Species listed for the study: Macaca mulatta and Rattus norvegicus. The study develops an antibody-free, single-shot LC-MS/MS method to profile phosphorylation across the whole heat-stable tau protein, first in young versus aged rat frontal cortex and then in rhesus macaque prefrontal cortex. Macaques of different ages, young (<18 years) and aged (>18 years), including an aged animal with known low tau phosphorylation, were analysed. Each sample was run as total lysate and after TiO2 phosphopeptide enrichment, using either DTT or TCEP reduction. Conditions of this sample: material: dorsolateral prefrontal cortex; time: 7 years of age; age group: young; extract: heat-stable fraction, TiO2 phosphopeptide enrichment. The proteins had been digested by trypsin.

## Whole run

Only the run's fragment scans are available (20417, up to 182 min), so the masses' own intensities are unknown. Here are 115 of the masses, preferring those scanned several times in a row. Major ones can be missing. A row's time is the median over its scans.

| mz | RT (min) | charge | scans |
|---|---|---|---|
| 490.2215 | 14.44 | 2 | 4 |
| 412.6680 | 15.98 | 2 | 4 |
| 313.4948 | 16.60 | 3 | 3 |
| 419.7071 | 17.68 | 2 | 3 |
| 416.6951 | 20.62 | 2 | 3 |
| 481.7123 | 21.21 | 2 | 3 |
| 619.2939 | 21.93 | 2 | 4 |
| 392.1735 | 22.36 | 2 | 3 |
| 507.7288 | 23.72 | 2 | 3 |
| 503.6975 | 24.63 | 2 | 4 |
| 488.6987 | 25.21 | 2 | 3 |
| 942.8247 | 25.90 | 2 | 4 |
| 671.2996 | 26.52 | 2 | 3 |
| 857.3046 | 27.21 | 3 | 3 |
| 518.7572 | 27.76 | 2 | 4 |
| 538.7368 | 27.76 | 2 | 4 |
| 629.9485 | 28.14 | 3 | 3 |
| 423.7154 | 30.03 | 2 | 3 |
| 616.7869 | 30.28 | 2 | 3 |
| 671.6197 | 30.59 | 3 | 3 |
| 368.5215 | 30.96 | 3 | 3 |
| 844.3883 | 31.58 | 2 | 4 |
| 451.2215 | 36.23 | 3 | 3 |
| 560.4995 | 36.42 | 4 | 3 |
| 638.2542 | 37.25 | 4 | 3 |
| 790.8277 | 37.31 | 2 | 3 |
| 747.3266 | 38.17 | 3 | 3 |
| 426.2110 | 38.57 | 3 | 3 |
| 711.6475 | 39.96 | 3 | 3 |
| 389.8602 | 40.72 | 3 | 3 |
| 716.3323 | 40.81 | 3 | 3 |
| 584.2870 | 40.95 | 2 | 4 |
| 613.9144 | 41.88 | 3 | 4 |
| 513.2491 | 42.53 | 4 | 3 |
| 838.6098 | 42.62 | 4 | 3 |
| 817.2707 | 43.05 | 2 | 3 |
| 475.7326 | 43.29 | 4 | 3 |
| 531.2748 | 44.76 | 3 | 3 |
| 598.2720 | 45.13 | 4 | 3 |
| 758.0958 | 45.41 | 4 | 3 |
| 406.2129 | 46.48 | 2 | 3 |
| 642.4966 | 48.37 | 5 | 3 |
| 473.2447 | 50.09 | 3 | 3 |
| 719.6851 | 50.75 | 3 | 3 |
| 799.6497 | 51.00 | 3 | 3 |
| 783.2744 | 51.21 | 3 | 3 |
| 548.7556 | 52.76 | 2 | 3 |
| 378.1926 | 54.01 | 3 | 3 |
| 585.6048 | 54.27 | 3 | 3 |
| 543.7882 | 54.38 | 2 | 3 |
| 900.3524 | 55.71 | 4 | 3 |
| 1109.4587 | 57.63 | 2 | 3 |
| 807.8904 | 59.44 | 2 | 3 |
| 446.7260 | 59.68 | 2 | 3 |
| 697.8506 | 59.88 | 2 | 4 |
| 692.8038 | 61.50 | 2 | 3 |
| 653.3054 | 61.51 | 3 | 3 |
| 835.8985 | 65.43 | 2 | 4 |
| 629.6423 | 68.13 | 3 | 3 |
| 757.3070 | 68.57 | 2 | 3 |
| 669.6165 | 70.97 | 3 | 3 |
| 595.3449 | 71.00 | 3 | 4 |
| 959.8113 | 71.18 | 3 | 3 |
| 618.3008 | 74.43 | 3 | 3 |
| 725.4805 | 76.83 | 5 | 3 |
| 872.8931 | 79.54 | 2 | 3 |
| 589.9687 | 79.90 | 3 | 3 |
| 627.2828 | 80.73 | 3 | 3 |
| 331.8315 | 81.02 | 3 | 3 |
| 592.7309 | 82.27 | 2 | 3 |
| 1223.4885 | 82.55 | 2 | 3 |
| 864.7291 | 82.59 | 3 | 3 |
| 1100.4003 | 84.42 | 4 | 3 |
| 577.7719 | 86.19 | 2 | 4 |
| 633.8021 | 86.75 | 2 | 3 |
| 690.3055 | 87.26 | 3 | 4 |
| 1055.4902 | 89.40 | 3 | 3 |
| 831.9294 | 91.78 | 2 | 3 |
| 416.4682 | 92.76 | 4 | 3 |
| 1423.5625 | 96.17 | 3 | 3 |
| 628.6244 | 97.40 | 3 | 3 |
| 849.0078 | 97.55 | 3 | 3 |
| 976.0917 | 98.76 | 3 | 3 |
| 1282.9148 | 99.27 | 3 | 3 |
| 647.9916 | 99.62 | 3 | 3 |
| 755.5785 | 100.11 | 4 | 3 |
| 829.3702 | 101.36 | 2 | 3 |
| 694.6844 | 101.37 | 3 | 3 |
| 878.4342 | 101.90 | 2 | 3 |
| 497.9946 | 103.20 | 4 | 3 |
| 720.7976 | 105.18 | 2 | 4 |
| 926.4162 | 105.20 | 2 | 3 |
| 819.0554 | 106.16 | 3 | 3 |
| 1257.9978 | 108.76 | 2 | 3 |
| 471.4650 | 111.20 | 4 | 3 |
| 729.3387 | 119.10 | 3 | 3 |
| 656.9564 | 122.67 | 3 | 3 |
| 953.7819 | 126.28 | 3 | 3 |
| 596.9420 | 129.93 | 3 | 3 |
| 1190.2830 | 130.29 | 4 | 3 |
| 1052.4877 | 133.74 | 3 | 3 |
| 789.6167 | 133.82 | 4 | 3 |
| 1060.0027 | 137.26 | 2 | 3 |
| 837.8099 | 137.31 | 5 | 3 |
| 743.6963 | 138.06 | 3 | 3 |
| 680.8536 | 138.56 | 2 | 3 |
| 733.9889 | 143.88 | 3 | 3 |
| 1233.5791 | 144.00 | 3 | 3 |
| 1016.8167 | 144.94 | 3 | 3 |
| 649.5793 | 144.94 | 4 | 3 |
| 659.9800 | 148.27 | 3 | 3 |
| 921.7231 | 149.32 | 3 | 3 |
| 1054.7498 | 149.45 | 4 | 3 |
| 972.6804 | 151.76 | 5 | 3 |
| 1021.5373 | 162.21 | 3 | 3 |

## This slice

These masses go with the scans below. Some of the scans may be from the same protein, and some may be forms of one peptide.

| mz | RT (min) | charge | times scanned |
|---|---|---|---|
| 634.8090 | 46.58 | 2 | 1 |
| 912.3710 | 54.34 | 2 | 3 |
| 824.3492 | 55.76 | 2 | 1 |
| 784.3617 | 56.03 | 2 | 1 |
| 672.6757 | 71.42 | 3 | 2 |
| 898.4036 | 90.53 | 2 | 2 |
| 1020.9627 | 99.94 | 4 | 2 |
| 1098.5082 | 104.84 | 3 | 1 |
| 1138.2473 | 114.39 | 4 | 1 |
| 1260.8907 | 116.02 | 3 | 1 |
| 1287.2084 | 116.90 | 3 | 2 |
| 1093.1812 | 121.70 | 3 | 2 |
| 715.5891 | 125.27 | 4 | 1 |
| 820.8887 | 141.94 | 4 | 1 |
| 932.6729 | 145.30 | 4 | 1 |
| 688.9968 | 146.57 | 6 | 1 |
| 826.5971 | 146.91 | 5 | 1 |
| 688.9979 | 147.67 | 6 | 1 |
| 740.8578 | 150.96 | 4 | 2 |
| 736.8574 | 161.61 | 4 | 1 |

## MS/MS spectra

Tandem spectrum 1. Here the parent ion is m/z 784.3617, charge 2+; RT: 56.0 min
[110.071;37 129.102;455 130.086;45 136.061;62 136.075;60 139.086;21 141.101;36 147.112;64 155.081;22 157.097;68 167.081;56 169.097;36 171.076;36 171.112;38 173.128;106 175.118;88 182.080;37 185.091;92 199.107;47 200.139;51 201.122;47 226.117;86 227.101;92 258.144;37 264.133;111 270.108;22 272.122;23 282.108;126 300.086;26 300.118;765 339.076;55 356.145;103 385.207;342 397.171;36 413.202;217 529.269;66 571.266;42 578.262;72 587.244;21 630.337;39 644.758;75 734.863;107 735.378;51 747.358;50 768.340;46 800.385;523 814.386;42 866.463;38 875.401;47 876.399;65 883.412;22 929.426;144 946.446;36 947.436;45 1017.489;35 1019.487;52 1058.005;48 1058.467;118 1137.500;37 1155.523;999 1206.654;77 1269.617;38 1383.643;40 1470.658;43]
Peak assignments:
175.118,y_1
529.269,y_4
800.385,y_7
929.426,y_8
1058.467,y_9
1155.523,y_10
578.262,y_10++
1383.643,y_12
1470.658,y_13
185.091,b_2
300.118,b_3
413.202,b_4
768.340,b_7
1137.500,y_10-H2O
167.081,b_2-H2O
282.108,b_3-H2O
157.097,a_2
272.122,a_3
385.207,a_4
199.107,int. PE-CO
226.117,int. PQ
227.101,int. PE
356.145,int. PEE
First choice: PSDLPEEPSSPQER
Certainty: 99%

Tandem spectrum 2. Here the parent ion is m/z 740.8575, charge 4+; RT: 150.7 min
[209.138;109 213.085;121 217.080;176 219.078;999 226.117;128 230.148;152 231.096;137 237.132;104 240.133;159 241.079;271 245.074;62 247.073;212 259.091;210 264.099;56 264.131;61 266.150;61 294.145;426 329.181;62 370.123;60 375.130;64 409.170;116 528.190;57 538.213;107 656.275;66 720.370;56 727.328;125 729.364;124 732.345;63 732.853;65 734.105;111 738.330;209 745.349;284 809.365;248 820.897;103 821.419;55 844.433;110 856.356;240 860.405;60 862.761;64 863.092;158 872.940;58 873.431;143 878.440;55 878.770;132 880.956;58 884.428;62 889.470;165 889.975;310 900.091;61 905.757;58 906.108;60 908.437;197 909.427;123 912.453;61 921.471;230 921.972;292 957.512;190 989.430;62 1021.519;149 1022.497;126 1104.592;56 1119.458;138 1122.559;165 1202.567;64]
Peak assignments:
294.145,y_2
409.170,y_3
538.213,y_4
738.330,y_6
809.365,y_7
908.437,y_8
1021.519,y_9
1122.559,y_10
732.345,y_13++
872.940,y_16++
921.471,y_17++
862.761,y_24+++
247.073,b_2
375.130,b_3
1119.458,b_10
230.148,y_2-CH4SO
844.433,y_8-CH4SO
957.512,y_9-CH4SO
889.470,y_17-CH4SO++
912.453,y_17-H2O++
219.078,a_2
266.150,int. APP
329.181,int. EKA
732.853,y_13++ isotope
863.092,y_24+++ isotope
889.975,y_17-CH4SO++ isotope
921.972,y_17++ isotope
First choice: DMQGTEEEKAPPALFGHTLVASLEDM(ox)K
Certainty: 90%

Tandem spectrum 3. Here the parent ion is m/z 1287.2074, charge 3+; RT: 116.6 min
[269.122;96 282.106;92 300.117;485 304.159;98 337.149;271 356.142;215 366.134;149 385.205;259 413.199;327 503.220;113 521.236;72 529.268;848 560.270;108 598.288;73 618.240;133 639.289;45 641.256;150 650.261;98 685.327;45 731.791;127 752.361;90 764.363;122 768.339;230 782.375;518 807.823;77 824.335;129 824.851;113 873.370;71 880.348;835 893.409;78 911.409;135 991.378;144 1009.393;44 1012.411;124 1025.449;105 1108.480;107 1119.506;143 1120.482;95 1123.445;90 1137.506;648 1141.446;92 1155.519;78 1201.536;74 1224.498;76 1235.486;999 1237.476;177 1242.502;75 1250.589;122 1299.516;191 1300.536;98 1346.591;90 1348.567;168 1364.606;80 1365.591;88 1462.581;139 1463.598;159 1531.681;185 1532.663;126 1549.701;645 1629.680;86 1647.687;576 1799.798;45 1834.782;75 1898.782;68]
Peak assignments:
304.159,y_2
529.268,y_4
880.348,y_7
1009.393,y_8
1235.486,y_10
618.240,y_10++
1348.567,y_11
1463.598,y_12
1647.687,y_14
824.335,y_14++
1012.411,b_9
1141.446,b_10
1242.502,b_11
1299.516,b_12
1462.581,b_13
1834.782,b_17
598.288,y_5-H3PO4
685.327,y_6-H3PO4
782.375,y_7-H3PO4
911.409,y_8-H3PO4
991.378,y_8-H2O
1137.506,y_10-H3PO4
1250.589,y_11-H3PO4
1549.701,y_14-H3PO4
1629.680,y_14-H2O
1799.798,y_16-H3PO4
337.149,b_3-H2O
521.236,b_5-H3PO4
1123.445,b_10-H2O
1224.498,b_11-H2O
1201.536,b_12-H3PO4
1364.606,b_13-H3PO4
282.106,int. PSD-H2O
300.117,int. PSD
356.142,int. PEE
413.199,int. PSDL
First choice: EPQPS(ph)PPAQETGYSTLAQSYPSDLPEEPSS(ph)PQER
Certainty: 85%

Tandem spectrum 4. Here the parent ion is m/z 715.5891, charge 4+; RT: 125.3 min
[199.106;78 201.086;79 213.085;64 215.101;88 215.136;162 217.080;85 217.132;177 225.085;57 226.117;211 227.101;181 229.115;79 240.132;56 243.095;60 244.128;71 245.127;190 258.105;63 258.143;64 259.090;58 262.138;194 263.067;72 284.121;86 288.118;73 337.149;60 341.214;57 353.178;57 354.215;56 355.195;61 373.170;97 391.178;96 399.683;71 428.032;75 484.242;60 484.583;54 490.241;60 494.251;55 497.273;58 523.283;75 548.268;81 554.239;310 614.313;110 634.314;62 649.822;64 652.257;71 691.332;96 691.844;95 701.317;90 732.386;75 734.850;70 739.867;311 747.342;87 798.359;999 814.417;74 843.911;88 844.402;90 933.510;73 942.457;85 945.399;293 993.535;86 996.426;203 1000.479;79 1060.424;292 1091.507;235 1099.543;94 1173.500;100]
Peak assignments:
262.138,y_2
391.178,y_3
554.239,y_4
701.317,y_5
798.359,y_6
399.683,y_6++
945.399,y_7
1060.424,y_8
1173.500,y_9
215.101,b_2
814.417,b_7
1000.479,b_9
1099.543,b_10
614.313,b_12++
649.822,b_13++
843.911,b_17++
244.128,y_2-H2O
373.170,y_3-H2O
996.426,y_8-CH4SO
691.332,b_14-H2O++
691.844,b_14-NH3++
734.850,b_15-H2O++
201.086,int. AE
217.132,int. PF-CO
229.115,int. LD
245.127,int. PF
263.067,int. DM(ox)
288.118,int. SAE
652.257,int. PFYED
First choice: VDDKDKIEGVGAATSAELDM(ox)PFYEDK
Certainty: 99%

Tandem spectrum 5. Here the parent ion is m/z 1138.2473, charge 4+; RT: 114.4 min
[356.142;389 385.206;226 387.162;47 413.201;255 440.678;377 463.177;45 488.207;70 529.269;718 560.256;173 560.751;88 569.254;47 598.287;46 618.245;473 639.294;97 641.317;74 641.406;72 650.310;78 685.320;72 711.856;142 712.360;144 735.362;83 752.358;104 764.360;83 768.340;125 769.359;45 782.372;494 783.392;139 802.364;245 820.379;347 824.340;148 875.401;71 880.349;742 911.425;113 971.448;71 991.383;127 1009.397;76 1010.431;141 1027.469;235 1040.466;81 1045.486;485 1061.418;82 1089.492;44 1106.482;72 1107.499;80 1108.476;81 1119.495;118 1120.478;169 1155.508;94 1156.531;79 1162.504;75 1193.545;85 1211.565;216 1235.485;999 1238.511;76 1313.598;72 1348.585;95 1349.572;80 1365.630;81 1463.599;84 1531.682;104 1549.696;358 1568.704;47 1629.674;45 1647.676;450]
Compared with scan 3, this peptide measures about 690.36 Da heavier. The peaks in common include that scan's y_4, y_7, y_8, y_10, y_10++, y_12, y_14 and y_14++.
Peak assignments:
529.269,y_4
880.349,y_7
440.678,y_7++
1009.397,y_8
1235.485,y_10
618.245,y_10++
1463.599,y_12
1647.676,y_14
824.340,y_14++
820.379,b_7
1045.486,b_9
1120.478,b_20++
598.287,y_5-H3PO4
685.320,y_6-H3PO4
782.372,y_7-H3PO4
991.383,y_8-H2O
1040.466,y_9-H3PO4
569.254,y_10-H3PO4++
1365.630,y_12-H3PO4
1549.696,y_14-H3PO4
1629.674,y_14-H2O
387.162,b_3-H2O
488.207,b_4-H2O
802.364,b_7-H2O
1027.469,b_9-H2O
1211.565,b_11-H3PO4
356.142,int. PEE
413.201,int. PSDL
463.177,int. YPSD
639.294,int. PSDLPE
First choice: EFQTGKEPQPS(ph)PPAQETGYSTLAQSYPSDLPEEPSS(ph)PQER
Certainty: 70%
Runners-up: EFQTGKEPQPSPPAQETGY(ph)STLAQSYPSDLPEEPSS(ph)PQER - 5%

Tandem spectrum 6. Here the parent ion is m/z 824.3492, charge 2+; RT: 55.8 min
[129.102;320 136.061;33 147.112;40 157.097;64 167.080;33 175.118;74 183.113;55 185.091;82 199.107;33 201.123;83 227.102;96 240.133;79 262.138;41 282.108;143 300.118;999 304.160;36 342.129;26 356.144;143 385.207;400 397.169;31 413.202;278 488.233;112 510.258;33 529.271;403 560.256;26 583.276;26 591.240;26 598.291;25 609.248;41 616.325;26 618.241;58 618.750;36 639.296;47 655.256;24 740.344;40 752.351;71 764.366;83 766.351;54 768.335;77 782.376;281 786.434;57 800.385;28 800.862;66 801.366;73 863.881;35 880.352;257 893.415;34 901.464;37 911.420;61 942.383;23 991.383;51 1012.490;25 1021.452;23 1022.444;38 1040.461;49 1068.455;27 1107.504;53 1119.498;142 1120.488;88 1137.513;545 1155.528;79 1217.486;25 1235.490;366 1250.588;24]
Against scan 1, the neutral mass is about 79.97 Da heavier. The peaks in common include scan 1's b_2, b_3, b_4, b_7, y_1 and y_4. Shifted by that mass: scan 1's y_7 to 880.352, y_10 to 1235.490.
Peak assignments:
175.118,y_1
304.160,y_2
529.271,y_4
880.352,y_7
1235.490,y_10
185.091,b_2
300.118,b_3
413.202,b_4
510.258,b_5
639.296,b_6
768.335,b_7
598.291,y_5-H3PO4
782.376,y_7-H3PO4
911.420,y_8-H3PO4
991.383,y_8-H2O
1040.461,y_9-H3PO4
1137.513,y_10-H3PO4
1217.486,y_10-H2O
609.248,y_10-H2O++
1250.588,y_11-H3PO4
167.080,b_2-H2O
282.108,b_3-H2O
1021.452,b_10-H3PO4
157.097,a_2
385.207,a_4
740.344,a_7
199.107,int. PE-CO
227.102,int. PE
356.144,int. PEE
First choice: PSDLPEEPSS(ph)PQER
Certainty: 90%
Runners-up: PSDLPEEPS(ph)SPQER - 5%

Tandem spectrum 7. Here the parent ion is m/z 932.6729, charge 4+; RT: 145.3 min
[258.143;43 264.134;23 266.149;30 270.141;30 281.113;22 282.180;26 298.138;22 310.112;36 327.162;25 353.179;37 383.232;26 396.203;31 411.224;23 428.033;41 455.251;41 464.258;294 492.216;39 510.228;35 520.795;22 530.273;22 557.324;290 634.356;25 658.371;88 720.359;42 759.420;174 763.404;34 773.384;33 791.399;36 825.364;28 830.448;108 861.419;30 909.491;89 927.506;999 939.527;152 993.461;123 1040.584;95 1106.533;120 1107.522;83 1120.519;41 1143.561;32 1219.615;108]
Peak assignments:
557.324,y_5
658.371,y_6
759.420,y_7
830.448,y_8
927.506,y_9
464.258,y_9++
1040.584,y_10
520.795,y_10++
310.112,b_3
510.228,b_5
720.359,b_7
791.399,b_8
396.203,b_8++
993.461,b_10
1106.533,b_11
1219.615,b_12
258.143,y_2-H2O
909.491,y_9-H2O
455.251,y_9-H2O++
492.216,b_5-H2O
773.384,b_8-H2O
763.404,a_8
270.141,int. PAT
282.180,int. PLA
First choice: GHDLSPLASDILTNTS(ph)GSM(ox)DEGDDYLPATTPALEK
Certainty: 30%
Runners-up: GHDLSPLASDILTNTSGS(ph)M(ox)DEGDDYLPATTPALEK - 30%; GHDLSPLASDILTNT(ph)SGSM(ox)DEGDDYLPATTPALEK - 15%; GHDLSPLASDILT(ph)NTSGSM(ox)DEGDDYLPATTPALEK - 10%

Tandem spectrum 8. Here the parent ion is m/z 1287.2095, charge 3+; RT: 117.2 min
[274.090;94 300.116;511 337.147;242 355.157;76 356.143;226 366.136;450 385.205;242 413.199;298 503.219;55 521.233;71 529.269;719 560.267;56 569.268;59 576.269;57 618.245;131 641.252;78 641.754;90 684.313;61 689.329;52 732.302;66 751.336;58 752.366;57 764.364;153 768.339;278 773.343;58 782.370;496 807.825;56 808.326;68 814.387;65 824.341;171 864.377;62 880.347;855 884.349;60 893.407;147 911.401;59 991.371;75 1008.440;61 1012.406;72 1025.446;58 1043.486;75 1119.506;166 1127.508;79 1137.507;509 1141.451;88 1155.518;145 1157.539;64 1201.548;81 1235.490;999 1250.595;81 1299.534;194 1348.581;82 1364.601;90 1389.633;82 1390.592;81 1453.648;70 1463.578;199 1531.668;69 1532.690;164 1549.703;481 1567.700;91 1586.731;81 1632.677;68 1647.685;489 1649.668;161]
Same precursor as scan 3. Recurring here: scan 3's y_4, y_7, y_10, y_10++, y_11, y_12, y_14 and y_14++.
Peak assignments:
529.269,y_4
880.347,y_7
1235.490,y_10
618.245,y_10++
1348.581,y_11
1463.578,y_12
732.302,y_12++
1647.685,y_14
824.341,y_14++
355.157,b_3
884.349,b_8
1012.406,b_9
1141.451,b_10
1299.534,b_12
782.370,y_7-H3PO4
911.401,y_8-H3PO4
991.371,y_8-H2O
1137.507,y_10-H3PO4
569.268,y_10-H3PO4++
1250.595,y_11-H3PO4
1549.703,y_14-H3PO4
337.147,b_3-H2O
521.233,b_5-H3PO4
1043.486,b_10-H3PO4
1201.548,b_12-H3PO4
1364.601,b_13-H3PO4
1632.677,b_15-H2O
300.116,int. PSD
356.143,int. PEE
413.199,int. PSDL
First choice: EPQPS(ph)PPAQETGYSTLAQSYPSDLPEEPSS(ph)PQER
Certainty: 75%
Runners-up: EPQPS(ph)PPAQETGYSTLAQSYPSDLPEEPS(ph)SPQER - 15%

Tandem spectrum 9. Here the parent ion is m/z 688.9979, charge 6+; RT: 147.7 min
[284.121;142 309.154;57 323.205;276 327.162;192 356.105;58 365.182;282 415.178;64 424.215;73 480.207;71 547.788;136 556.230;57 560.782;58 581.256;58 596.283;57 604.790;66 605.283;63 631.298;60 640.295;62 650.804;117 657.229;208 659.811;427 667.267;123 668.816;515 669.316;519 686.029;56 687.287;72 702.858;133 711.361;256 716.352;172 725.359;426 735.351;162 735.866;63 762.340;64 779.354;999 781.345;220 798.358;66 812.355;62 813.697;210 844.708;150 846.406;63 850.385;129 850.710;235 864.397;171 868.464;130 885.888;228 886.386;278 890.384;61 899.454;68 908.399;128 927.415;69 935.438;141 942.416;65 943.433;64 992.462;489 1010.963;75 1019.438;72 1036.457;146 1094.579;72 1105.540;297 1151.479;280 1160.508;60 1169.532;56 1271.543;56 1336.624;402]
Peak assignments:
365.182,y_3
480.207,y_4
581.256,y_5
779.354,y_7
908.399,y_8
1036.457,y_9
1151.479,y_10
640.295,y_11++
812.355,y_14++
885.888,y_15++
1010.963,y_17++
1169.532,y_20++
813.697,y_21+++
604.790,b_11++
1336.624,b_13
668.816,b_13++
725.359,b_14++
762.340,y_7-NH3
890.384,y_8-H2O
1019.438,y_9-NH3
1160.508,y_20-H2O++
327.162,b_3-H2O
424.215,b_4-H2O
596.283,b_11-NH3++
631.298,b_12-H2O++
659.811,b_13-H2O++
716.352,b_14-H2O++
284.121,int. PAD
323.205,int. KPP
415.178,int. PTTD
669.316,b_13++ isotope
886.386,y_15++ isotope
First choice: ESKPPKPADEEAGIIQTSTEHIFSEQKDQEPTTDMSK
Certainty: 90%

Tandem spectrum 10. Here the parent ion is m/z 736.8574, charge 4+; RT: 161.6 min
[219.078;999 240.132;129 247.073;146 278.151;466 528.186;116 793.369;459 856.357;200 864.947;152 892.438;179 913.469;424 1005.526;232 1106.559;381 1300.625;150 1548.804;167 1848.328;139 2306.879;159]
Against scan 2, the neutral mass is about 16.00 Da lighter. Shared peaks include scan 2's b_2. Shifted by that mass: scan 2's y_2 to 278.151, y_7 to 793.369, y_8 to 892.438, y_9 to 1005.526, y_10 to 1106.559.
Peak assignments:
278.151,y_2
793.369,y_7
892.438,y_8
1005.526,y_9
1106.559,y_10
864.947,y_16++
913.469,y_17++
247.073,b_2
219.078,a_2
First choice: DMQGTEEEKAPPALFGHTLVASLEDMK
Certainty: 90%

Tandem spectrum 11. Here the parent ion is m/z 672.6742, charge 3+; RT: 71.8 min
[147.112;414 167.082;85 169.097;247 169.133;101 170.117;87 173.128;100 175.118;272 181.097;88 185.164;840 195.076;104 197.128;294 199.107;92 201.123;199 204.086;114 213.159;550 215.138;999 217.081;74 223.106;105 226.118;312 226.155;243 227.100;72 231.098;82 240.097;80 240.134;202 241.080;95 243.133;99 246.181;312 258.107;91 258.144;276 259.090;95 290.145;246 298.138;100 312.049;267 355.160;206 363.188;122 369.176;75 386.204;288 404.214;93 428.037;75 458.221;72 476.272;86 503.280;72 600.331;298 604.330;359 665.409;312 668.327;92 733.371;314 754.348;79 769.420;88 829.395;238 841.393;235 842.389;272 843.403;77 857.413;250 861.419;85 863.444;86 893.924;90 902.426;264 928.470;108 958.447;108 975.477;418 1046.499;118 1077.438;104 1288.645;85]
Peak assignments:
147.112,y_1
404.214,y_3
503.280,y_4
604.330,y_5
733.371,y_6
861.419,y_7
975.477,y_8
1288.645,y_11
902.426,y_15++
213.159,b_2
857.413,b_7
928.470,b_8
258.144,y_2-H2O
386.204,y_3-H2O
958.447,y_8-NH3
829.395,y_14-NH3++
893.924,y_15-NH3++
185.164,a_2
458.221,int. EKEA
First choice: VLEEEKEAINQETVQQ(deam)K
Certainty: 55%
Runners-up: VLEEEKEAINQETVQ(deam)QK - 45%

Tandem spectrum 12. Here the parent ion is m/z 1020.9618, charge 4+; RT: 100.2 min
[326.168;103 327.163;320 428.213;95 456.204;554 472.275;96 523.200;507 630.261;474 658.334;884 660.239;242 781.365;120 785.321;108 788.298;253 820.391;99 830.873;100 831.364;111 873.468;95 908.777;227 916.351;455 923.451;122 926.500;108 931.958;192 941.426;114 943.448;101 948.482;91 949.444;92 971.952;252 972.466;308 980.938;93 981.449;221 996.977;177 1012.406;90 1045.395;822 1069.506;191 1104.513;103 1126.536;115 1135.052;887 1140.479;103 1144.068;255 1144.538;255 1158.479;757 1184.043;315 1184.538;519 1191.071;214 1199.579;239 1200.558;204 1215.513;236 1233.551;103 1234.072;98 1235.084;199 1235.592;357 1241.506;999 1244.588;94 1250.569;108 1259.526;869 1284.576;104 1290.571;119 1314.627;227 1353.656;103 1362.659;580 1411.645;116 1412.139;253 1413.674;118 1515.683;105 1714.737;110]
Peak assignments:
658.334,y_6
873.468,y_8
1184.043,y_20++
1411.645,y_25++
941.426,y_25+++
660.239,b_5
788.298,b_6
916.351,b_7
1045.395,b_8
523.200,b_8++
1158.479,b_9
1259.526,b_10
630.261,b_10++
1714.737,b_15
972.466,y_17-H3PO4++
1135.052,y_20-H3PO4++
1199.579,y_21-H3PO4++
1235.084,y_22-H3PO4++
1362.659,y_25-H3PO4++
1140.479,b_9-H2O
1241.506,b_10-H2O
326.168,int. PLD
327.163,int. PSAA
456.204,int. PSAAE
1184.538,y_20++ isotope
1235.592,y_22-H3PO4++ isotope
1412.139,y_25++ isotope
First choice: MEFHDQQELTPSAAEPLDTKEEES(ph)EKQSKPGEDLK
Certainty: 40%
Runners-up: MEFHDQQELTPSAAEPLDTKEEESEKQS(ph)KPGEDLK - 25%; MEFHDQQELTPSAAEPLDT(ph)KEEESEKQSKPGEDLK - 20%

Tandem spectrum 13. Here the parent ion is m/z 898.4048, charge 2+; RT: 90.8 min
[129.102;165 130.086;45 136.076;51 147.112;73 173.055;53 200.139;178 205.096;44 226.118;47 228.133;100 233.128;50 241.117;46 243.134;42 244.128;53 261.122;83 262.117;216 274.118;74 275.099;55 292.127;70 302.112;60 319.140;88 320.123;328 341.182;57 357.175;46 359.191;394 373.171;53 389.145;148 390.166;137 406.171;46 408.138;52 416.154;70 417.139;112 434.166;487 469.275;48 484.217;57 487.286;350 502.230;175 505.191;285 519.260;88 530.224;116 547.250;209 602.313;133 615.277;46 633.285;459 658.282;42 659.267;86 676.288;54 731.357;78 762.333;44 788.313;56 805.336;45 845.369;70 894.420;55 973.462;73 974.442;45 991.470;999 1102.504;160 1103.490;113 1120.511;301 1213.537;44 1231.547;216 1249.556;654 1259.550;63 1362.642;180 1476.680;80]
Peak assignments:
147.112,y_1
359.191,y_3
487.286,y_4
602.313,y_5
731.357,y_6
894.420,y_7
991.470,y_8
1120.511,y_9
1249.556,y_10
1362.642,y_11
1476.680,y_12
173.055,b_2
320.123,b_3
434.166,b_4
547.250,b_5
676.288,b_6
805.336,b_7
129.102,y_1-H2O
130.086,y_1-NH3
244.128,y_2-H2O
341.182,y_3-H2O
469.275,y_4-H2O
973.462,y_8-H2O
974.442,y_8-NH3
1102.504,y_9-H2O
1103.490,y_9-NH3
1231.547,y_10-H2O
302.112,b_3-H2O
416.154,b_4-H2O
417.139,b_4-NH3
530.224,b_5-NH3
658.282,b_6-H2O
659.267,b_6-NH3
788.313,b_7-NH3
292.127,a_3
406.171,a_4
200.139,int. NI-CO
205.096,int. GF
228.133,int. NI
233.128,int. PY-CO
243.134,int. IE
261.122,int. PY
262.117,int. FN
319.140,int. GFN
357.175,int. NIE
373.171,int. EDK
390.166,int. EPY
408.138,int. YED
505.191,int. PYED
633.285,int. PYEDK
136.076,imm Y
First choice: DGFNIEEPYEDKPDK
Certainty: 99%

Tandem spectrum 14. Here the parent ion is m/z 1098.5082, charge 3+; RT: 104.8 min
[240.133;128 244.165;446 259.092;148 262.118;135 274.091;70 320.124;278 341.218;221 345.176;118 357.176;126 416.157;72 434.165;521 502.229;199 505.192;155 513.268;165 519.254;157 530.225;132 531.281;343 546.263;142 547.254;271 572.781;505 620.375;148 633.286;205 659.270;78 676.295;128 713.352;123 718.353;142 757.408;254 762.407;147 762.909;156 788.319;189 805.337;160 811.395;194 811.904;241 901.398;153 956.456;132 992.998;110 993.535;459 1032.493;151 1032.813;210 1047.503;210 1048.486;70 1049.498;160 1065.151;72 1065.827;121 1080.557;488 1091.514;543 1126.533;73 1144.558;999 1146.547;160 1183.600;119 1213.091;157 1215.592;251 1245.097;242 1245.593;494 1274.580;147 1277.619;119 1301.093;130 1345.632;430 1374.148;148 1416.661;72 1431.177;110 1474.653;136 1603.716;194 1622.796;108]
Compared with scan 13, this peptide measures about 1497.71 Da heavier. The peaks in common include that scan's b_3, b_4, b_5, b_6 and b_7.
Peak assignments:
244.165,y_2
1047.503,y_9
1144.558,y_10
572.781,y_10++
1215.592,y_11
992.998,y_18++
1245.097,y_22++
1374.148,y_24++
320.124,b_3
434.165,b_4
547.254,b_5
676.295,b_6
805.337,b_7
1080.557,y_10-CH4SO
1126.533,y_10-H2O
1213.091,y_22-CH4SO++
1301.093,y_23-NH3++
416.157,b_4-H2O
530.225,b_5-NH3
659.270,b_6-NH3
788.319,b_7-NH3
519.254,a_5
345.176,int. DKT
357.176,int. NIE
505.192,int. PYED
513.268,int. PDKTA
633.286,int. PYEDK
1245.593,y_22++ isotope
First choice: DGFNIEEPYEDKPDKTAEAPPSEEM(ox)TLPK
Certainty: 90%

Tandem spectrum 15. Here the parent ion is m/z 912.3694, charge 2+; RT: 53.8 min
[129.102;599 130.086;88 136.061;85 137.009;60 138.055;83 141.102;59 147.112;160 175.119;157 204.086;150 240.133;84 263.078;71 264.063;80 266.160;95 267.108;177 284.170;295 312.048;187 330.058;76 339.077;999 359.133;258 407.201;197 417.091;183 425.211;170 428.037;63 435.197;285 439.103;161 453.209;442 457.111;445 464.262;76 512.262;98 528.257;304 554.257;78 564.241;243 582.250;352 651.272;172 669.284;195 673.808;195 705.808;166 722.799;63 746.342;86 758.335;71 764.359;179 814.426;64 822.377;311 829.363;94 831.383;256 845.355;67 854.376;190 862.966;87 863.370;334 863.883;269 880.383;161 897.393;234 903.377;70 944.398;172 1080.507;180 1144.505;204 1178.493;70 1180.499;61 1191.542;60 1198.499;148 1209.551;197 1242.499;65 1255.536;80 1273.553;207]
Peak assignments:
147.112,y_1
284.170,y_2
528.257,y_4
1242.499,y_10
453.209,b_4
582.250,b_5
669.284,b_6
897.393,b_8
129.102,y_1-H2O
130.086,y_1-NH3
266.160,y_2-H2O
464.262,y_4-CH4SO
829.363,y_7-H3PO4
944.398,y_8-H3PO4
1144.505,y_10-H3PO4
1178.493,y_10-CH4SO
1273.553,y_11-H3PO4
705.808,y_12-H3PO4++
435.197,b_4-H2O
564.241,b_5-H2O
651.272,b_6-H2O
764.359,b_7-H2O
1198.499,b_11-H3PO4
425.211,a_4
554.257,a_5
863.370,prec-H3PO4++
First choice: ESVHESIDTMS(ph)PM(ox)HK
Certainty: 65%
Runners-up: ESVHESIDT(ph)MSPM(ox)HK - 35%

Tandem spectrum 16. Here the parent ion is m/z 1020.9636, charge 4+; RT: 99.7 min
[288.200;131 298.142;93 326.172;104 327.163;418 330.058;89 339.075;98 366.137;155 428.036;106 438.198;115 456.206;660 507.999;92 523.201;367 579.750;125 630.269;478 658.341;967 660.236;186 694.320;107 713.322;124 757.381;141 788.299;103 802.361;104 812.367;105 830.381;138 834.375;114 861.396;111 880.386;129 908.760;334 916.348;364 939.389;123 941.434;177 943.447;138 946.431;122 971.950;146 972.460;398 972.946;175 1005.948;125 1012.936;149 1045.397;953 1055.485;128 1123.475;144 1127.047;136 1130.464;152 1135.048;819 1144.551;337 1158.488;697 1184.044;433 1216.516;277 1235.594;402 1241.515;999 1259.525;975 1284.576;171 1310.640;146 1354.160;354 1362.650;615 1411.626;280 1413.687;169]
Peak assignments:
658.341,y_6
713.322,y_12++
1184.044,y_20++
1411.626,y_25++
941.434,y_25+++
660.236,b_5
788.299,b_6
916.348,b_7
1045.397,b_8
523.201,b_8++
1158.488,b_9
579.750,b_9++
1259.525,b_10
630.269,b_10++
1135.048,b_20++
972.460,y_17-H3PO4++
1012.936,y_17-NH3++
1362.650,y_25-H3PO4++
1241.515,b_10-H2O
326.172,int. PLD
327.163,int. PSAA
456.206,int. PSAAE
First choice: MEFHDQQELTPSAAEPLDTKEEESEKQS(ph)KPGEDLK
Certainty: 50%
Runners-up: MEFHDQQELTPSAAEPLDTKEEES(ph)EKQSKPGEDLK - 30%; MEFHDQQELTPSAAEPLDT(ph)KEEESEKQSKPGEDLK - 5%

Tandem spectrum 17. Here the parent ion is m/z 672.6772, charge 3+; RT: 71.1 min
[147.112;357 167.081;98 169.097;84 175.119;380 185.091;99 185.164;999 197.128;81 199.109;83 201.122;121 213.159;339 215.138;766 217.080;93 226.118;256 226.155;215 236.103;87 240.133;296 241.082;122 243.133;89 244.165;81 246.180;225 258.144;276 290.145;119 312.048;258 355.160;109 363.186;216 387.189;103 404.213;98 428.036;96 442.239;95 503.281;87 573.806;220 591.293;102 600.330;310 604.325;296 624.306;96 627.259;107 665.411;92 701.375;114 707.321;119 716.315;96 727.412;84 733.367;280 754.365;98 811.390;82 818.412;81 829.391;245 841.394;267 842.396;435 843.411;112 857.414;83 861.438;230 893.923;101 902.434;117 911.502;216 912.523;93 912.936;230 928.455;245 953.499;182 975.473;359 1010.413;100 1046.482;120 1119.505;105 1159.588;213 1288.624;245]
Peak assignments:
147.112,y_1
404.213,y_3
503.281,y_4
604.325,y_5
733.367,y_6
861.438,y_7
975.473,y_8
1159.588,y_10
1288.624,y_11
902.434,y_15++
213.159,b_2
857.414,b_7
928.455,b_8
258.144,y_2-H2O
387.189,y_3-NH3
843.411,y_7-H2O
829.391,y_14-NH3++
893.923,y_15-NH3++
185.164,a_2
First choice: VLEEEKEAINQETVQQ(deam)K
Certainty: 85%
Runners-up: VLEEEKEAINQETVQ(deam)QK - 15%

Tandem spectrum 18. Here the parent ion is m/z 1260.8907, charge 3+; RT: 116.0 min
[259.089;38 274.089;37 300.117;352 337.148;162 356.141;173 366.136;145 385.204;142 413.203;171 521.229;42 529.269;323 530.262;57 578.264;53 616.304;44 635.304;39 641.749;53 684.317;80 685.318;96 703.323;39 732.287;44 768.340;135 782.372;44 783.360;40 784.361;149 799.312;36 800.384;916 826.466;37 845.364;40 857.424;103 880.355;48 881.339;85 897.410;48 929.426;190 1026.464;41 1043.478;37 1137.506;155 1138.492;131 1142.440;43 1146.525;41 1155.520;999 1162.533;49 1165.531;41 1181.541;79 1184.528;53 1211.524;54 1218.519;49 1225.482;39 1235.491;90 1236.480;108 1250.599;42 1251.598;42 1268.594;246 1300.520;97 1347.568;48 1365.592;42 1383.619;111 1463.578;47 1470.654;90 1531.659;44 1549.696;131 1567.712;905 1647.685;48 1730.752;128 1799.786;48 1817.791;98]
Peak assignments:
529.269,y_4
616.304,y_5
703.323,y_6
800.384,y_7
929.426,y_8
1155.520,y_10
578.264,y_10++
1268.594,y_11
1383.619,y_12
1470.654,y_13
1567.712,y_14
784.361,y_14++
1730.752,y_15
1817.791,y_16
1162.533,b_11
685.318,y_6-H2O
782.372,y_7-H2O
783.360,y_7-NH3
1137.506,y_10-H2O
1138.492,y_10-NH3
1250.599,y_11-H2O
1549.696,y_14-H2O
1799.786,y_16-H2O
337.148,b_3-H2O
521.229,b_5-H2O
1043.478,b_10-H2O
1365.592,b_13-NH3
259.089,int. EE
300.117,int. PSD
356.141,int. PEE
413.203,int. PSDL
1251.598,y_11-H2O isotope
First choice: EPQPSPPAQETGYS(ph)TLAQSYPSDLPEEPSSPQER as its M+1 isotope
Certainty: 25%
Runners-up: EPQPS(ph)PPAQETGYSTLAQSYPSDLPEEPSSPQER as its M+1 isotope - 20%; EPQPSPPAQETGYSTLAQS(ph)YPSDLPEEPSSPQER as its M+1 isotope - 15%; EPQPSPPAQETGYST(ph)LAQSYPSDLPEEPSSPQER as its M+1 isotope - 15%

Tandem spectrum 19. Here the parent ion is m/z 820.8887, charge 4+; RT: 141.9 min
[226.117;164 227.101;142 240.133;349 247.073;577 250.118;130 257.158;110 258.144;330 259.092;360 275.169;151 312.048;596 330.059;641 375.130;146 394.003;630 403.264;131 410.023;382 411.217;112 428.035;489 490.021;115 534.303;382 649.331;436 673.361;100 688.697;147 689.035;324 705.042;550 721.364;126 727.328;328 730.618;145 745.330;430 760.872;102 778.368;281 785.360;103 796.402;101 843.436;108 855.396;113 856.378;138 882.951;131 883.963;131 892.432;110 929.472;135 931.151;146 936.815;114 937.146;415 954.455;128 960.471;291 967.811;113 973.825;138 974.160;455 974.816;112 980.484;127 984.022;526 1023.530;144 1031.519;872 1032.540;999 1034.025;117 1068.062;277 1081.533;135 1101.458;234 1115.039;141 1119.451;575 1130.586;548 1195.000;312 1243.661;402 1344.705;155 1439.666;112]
Relative to scan 2, this peptide measures about 320.12 Da heavier. The peaks in common include that scan's b_2, b_3 and b_10. Moved by the same mass, divided by the ion's charge: that scan's y_17++ to 1081.533 (y_19++ here).
Peak assignments:
275.169,y_2
403.264,y_3
534.303,y_4
649.331,y_5
778.368,y_6
892.432,y_15++
1081.533,y_19++
721.364,y_19+++
247.073,b_2
375.130,b_3
1119.451,b_10
257.158,y_2-H2O
258.144,y_2-NH3
960.471,y_8-H3PO4
1031.519,y_9-H3PO4
1130.586,y_10-H3PO4
1243.661,y_11-H3PO4
1344.705,y_12-H3PO4
843.436,y_15-H3PO4++
984.022,y_18-H3PO4++
1032.540,y_19-H3PO4++
1068.062,y_20-H3PO4++
1101.458,b_10-H2O
259.092,int. EE
First choice: DMQGTEEEKAPPALFGHTLVAS(ph)LEDMKQK
Certainty: 99%

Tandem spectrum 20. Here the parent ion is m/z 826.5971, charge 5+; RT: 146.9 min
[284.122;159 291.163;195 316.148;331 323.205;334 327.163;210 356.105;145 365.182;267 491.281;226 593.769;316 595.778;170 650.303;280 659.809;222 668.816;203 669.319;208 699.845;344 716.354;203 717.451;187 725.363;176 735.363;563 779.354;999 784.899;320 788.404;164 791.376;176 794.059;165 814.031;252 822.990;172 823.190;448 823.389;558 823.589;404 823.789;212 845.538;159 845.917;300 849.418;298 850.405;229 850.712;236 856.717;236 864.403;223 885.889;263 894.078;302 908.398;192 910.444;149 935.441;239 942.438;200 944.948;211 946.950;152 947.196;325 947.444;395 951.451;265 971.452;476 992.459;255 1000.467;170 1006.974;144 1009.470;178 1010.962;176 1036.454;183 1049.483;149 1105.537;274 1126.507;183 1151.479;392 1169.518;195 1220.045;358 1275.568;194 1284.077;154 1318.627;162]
Same neutral mass as scan 9, in a different charge state. Recurring here: scan 9's y_3, y_7, y_8, y_9, y_10, y_15++, y_17++ and y_20++.
Peak assignments:
365.182,y_3
779.354,y_7
908.398,y_8
1036.454,y_9
1151.479,y_10
885.889,y_15++
942.438,y_16++
1010.962,y_17++
1169.518,y_20++
1220.045,y_21++
1284.077,y_22++
894.078,y_23+++
668.816,b_13++
725.363,b_14++
1275.568,y_22-NH3++
327.163,b_3-H2O
595.778,b_11-H2O++
1318.627,b_13-H2O
659.809,b_13-H2O++
716.354,b_14-H2O++
822.990,prec-H2O^5
823.190,prec-NH3^5
284.122,int. PAD
323.205,int. KPP
669.319,b_13++ isotope
823.389,prec-NH3^5 isotope
823.589,prec-NH3^5 2nd isotope
823.789,prec-NH3^5 3rd isotope
First choice: ESKPPKPADEEAGIIQTSTEHIFSEQKDQEPTTDMSK
Certainty: 90%

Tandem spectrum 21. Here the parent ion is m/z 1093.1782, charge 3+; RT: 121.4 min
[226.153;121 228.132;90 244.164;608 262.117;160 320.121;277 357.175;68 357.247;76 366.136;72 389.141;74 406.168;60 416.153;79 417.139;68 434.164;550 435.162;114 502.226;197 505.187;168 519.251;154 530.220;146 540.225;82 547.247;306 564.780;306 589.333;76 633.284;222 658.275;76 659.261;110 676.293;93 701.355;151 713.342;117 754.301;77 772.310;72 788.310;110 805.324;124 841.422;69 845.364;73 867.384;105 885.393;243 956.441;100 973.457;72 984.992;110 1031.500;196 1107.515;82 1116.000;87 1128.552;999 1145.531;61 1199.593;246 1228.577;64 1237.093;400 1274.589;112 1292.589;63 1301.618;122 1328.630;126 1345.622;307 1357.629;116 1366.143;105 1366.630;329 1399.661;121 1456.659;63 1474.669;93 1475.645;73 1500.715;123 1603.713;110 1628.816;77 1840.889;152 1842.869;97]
Relative to scan 14, this peptide measures about 15.99 Da lighter. The peaks in common include scan 14's b_3, b_4, b_5, b_6, b_7 and y_2. Shifted by that mass, divided by the ion's charge: that scan's y_9 to 1031.500, y_10 to 1128.552, y_10++ to 564.780, y_11 to 1199.593, y_18++ to 984.992.
Peak assignments:
244.164,y_2
357.247,y_3
589.333,y_5
1031.500,y_9
1128.552,y_10
564.780,y_10++
1199.593,y_11
1328.630,y_12
1399.661,y_13
1500.715,y_14
1628.816,y_15
1840.889,y_17
984.992,y_18++
1237.093,y_22++
1301.618,y_23++
320.121,b_3
434.164,b_4
547.247,b_5
676.293,b_6
805.324,b_7
226.153,y_2-H2O
701.355,y_6-NH3
1228.577,y_22-NH3++
1292.589,y_23-H2O++
416.153,b_4-H2O
417.139,b_4-NH3
530.220,b_5-NH3
658.275,b_6-H2O
659.261,b_6-NH3
788.310,b_7-NH3
406.168,a_4
519.251,a_5
228.132,int. NI
262.117,int. FN
357.175,int. NIE
505.187,int. PYED
540.225,int. PPSEE
633.284,int. PYEDK
First choice: DGFNIEEPYEDKPDKTAEAPPSEEMTLPK
Certainty: 99%

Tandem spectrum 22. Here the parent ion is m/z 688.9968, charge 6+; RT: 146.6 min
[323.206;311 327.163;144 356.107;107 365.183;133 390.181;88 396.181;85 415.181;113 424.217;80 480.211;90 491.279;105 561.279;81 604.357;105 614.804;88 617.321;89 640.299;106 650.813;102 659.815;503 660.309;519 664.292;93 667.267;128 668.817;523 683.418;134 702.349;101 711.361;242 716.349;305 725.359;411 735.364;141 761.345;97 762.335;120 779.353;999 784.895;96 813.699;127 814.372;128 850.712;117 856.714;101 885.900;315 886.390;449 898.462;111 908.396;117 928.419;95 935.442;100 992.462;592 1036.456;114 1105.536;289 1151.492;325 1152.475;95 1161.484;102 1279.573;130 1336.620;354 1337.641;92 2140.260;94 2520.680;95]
The same precursor as scan 9. The peaks in common include scan 9's y_4, y_7, y_8, y_9, y_10, y_11++, y_15++ and y_21+++.
Peak assignments:
365.183,y_3
480.211,y_4
779.353,y_7
390.181,y_7++
908.396,y_8
1036.456,y_9
1151.492,y_10
1279.573,y_11
640.299,y_11++
885.900,y_15++
813.699,y_21+++
1336.620,b_13
668.817,b_13++
725.359,b_14++
664.292,y_6-H2O
761.345,y_7-H2O
762.335,y_7-NH3
327.163,b_3-H2O
424.217,b_4-H2O
659.815,b_13-H2O++
660.309,b_13-NH3++
716.349,b_14-H2O++
323.206,int. KPP
415.181,int. PTTD
First choice: ESKPPKPADEEAGIIQTSTEHIFSEQKDQEPTTDMSK
Certainty: 90%

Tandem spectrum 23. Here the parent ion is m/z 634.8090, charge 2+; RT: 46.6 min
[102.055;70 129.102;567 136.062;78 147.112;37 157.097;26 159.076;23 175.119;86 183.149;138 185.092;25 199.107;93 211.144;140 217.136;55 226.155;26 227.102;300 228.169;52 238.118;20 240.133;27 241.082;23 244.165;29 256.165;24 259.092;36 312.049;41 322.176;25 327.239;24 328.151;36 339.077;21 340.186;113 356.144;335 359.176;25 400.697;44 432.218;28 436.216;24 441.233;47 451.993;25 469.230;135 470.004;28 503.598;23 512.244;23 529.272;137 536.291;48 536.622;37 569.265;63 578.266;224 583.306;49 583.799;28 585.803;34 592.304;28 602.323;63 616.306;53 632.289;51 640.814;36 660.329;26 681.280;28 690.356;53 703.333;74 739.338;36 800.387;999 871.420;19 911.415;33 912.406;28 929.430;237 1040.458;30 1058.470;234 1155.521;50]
Compared with scan 1, the neutral mass is about 299.11 Da lighter. The peaks in common include that scan's y_1, y_4, y_7, y_8, y_9, y_10 and y_10++. Shifted by that mass: scan 1's b_7 to 469.230 (b_4 here).
Peak assignments:
175.119,y_1
432.218,y_3
529.272,y_4
616.306,y_5
703.333,y_6
800.387,y_7
400.697,y_7++
929.430,y_8
1058.470,y_9
1155.521,y_10
578.266,y_10++
211.144,b_2
340.186,b_3
469.230,b_4
512.244,y_4-NH3
911.415,y_8-H2O
912.406,y_8-NH3
1040.458,y_9-H2O
569.265,y_10-H2O++
322.176,b_3-H2O
183.149,a_2
441.233,a_4
157.097,int. PS-CO
185.092,int. PS
199.107,int. PE-CO
227.102,int. PE
241.082,int. EE-H2O
259.092,int. EE
356.144,int. PEE
102.055,imm E
First choice: LPEEPSSPQER
Certainty: 99%

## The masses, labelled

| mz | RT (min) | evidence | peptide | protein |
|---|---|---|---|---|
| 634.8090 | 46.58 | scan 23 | LPEEPSSPQER | Microtubule-associated protein (G7N8T0) |
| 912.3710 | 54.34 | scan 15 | ESVHESIDTMS(ph)PM(ox)HK (site uncertain) | Microtubule-associated protein (G7N8T0) |
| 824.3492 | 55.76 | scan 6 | PSDLPEEPSS(ph)PQER (site uncertain) | Microtubule-associated protein (G7N8T0) |
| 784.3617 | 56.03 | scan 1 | PSDLPEEPSSPQER | Microtubule-associated protein (G7N8T0) |
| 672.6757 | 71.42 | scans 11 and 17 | VLEEEKEAINQETVQQ(deam)K (site uncertain) | Microtubule-associated protein (G7N8T0) |
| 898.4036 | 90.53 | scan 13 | DGFNIEEPYEDKPDK | Microtubule-associated protein (G7N8T0) |
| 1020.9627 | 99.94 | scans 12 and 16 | MEFHDQQELTPSAAEPLDTKEEESEKQS(ph)KPGEDLK (site uncertain) | Microtubule-associated protein (G7N8T0) |
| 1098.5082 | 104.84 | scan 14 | DGFNIEEPYEDKPDKTAEAPPSEEM(ox)TLPK | Microtubule-associated protein (G7N8T0) |
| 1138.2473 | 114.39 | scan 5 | EFQTGKEPQPS(ph)PPAQETGYSTLAQSYPSDLPEEPSS(ph)PQER (uncertain) | Microtubule-associated protein (G7N8T0), if the peptide is right |
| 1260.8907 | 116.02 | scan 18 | EPQPSPPAQETGYS(ph)TLAQSYPSDLPEEPSSPQER as its M+1 isotope (only a guess) | Microtubule-associated protein (G7N8T0), if the peptide is right |
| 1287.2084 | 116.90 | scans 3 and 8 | EPQPS(ph)PPAQETGYSTLAQSYPSDLPEEPSS(ph)PQER | Microtubule-associated protein (G7N8T0) |
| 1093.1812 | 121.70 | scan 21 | DGFNIEEPYEDKPDKTAEAPPSEEMTLPK | Microtubule-associated protein (G7N8T0) |
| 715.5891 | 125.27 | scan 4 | VDDKDKIEGVGAATSAELDM(ox)PFYEDK | Microtubule-associated protein (G7N8T0) |
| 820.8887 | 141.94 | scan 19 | DMQGTEEEKAPPALFGHTLVAS(ph)LEDMKQK | Microtubule-associated protein (G7N8T0) |
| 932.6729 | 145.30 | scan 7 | GHDLSPLASDILTNTS(ph)GSM(ox)DEGDDYLPATTPALEK (site uncertain) | Microtubule-associated protein (G7N8T0) |
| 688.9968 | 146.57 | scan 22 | ESKPPKPADEEAGIIQTSTEHIFSEQKDQEPTTDMSK | Microtubule-associated protein (G7N8T0) |
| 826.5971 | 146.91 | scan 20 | ESKPPKPADEEAGIIQTSTEHIFSEQKDQEPTTDMSK | Microtubule-associated protein (G7N8T0) |
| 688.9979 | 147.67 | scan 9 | ESKPPKPADEEAGIIQTSTEHIFSEQKDQEPTTDMSK | Microtubule-associated protein (G7N8T0) |
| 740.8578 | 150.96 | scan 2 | DMQGTEEEKAPPALFGHTLVASLEDM(ox)K | Microtubule-associated protein (G7N8T0) |
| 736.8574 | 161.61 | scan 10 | DMQGTEEEKAPPALFGHTLVASLEDMK | Microtubule-associated protein (G7N8T0) |

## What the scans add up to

- Scans 1, 2, 3, 4, 6, 7, 8, 9, 10, 11, 12, 13, 14, 15, 16, 17, 19, 20, 21, 22 and 23: 13 peptides of Microtubule-associated protein (EGK_04746, G7N8T0). These scans cover residues 159-193, 212-240, 364-392, 407-423, 459-495, 541-566, 600-614, 625-658 and 721-755 of its 1827 residues. Scans 5 and 18 may belong here too.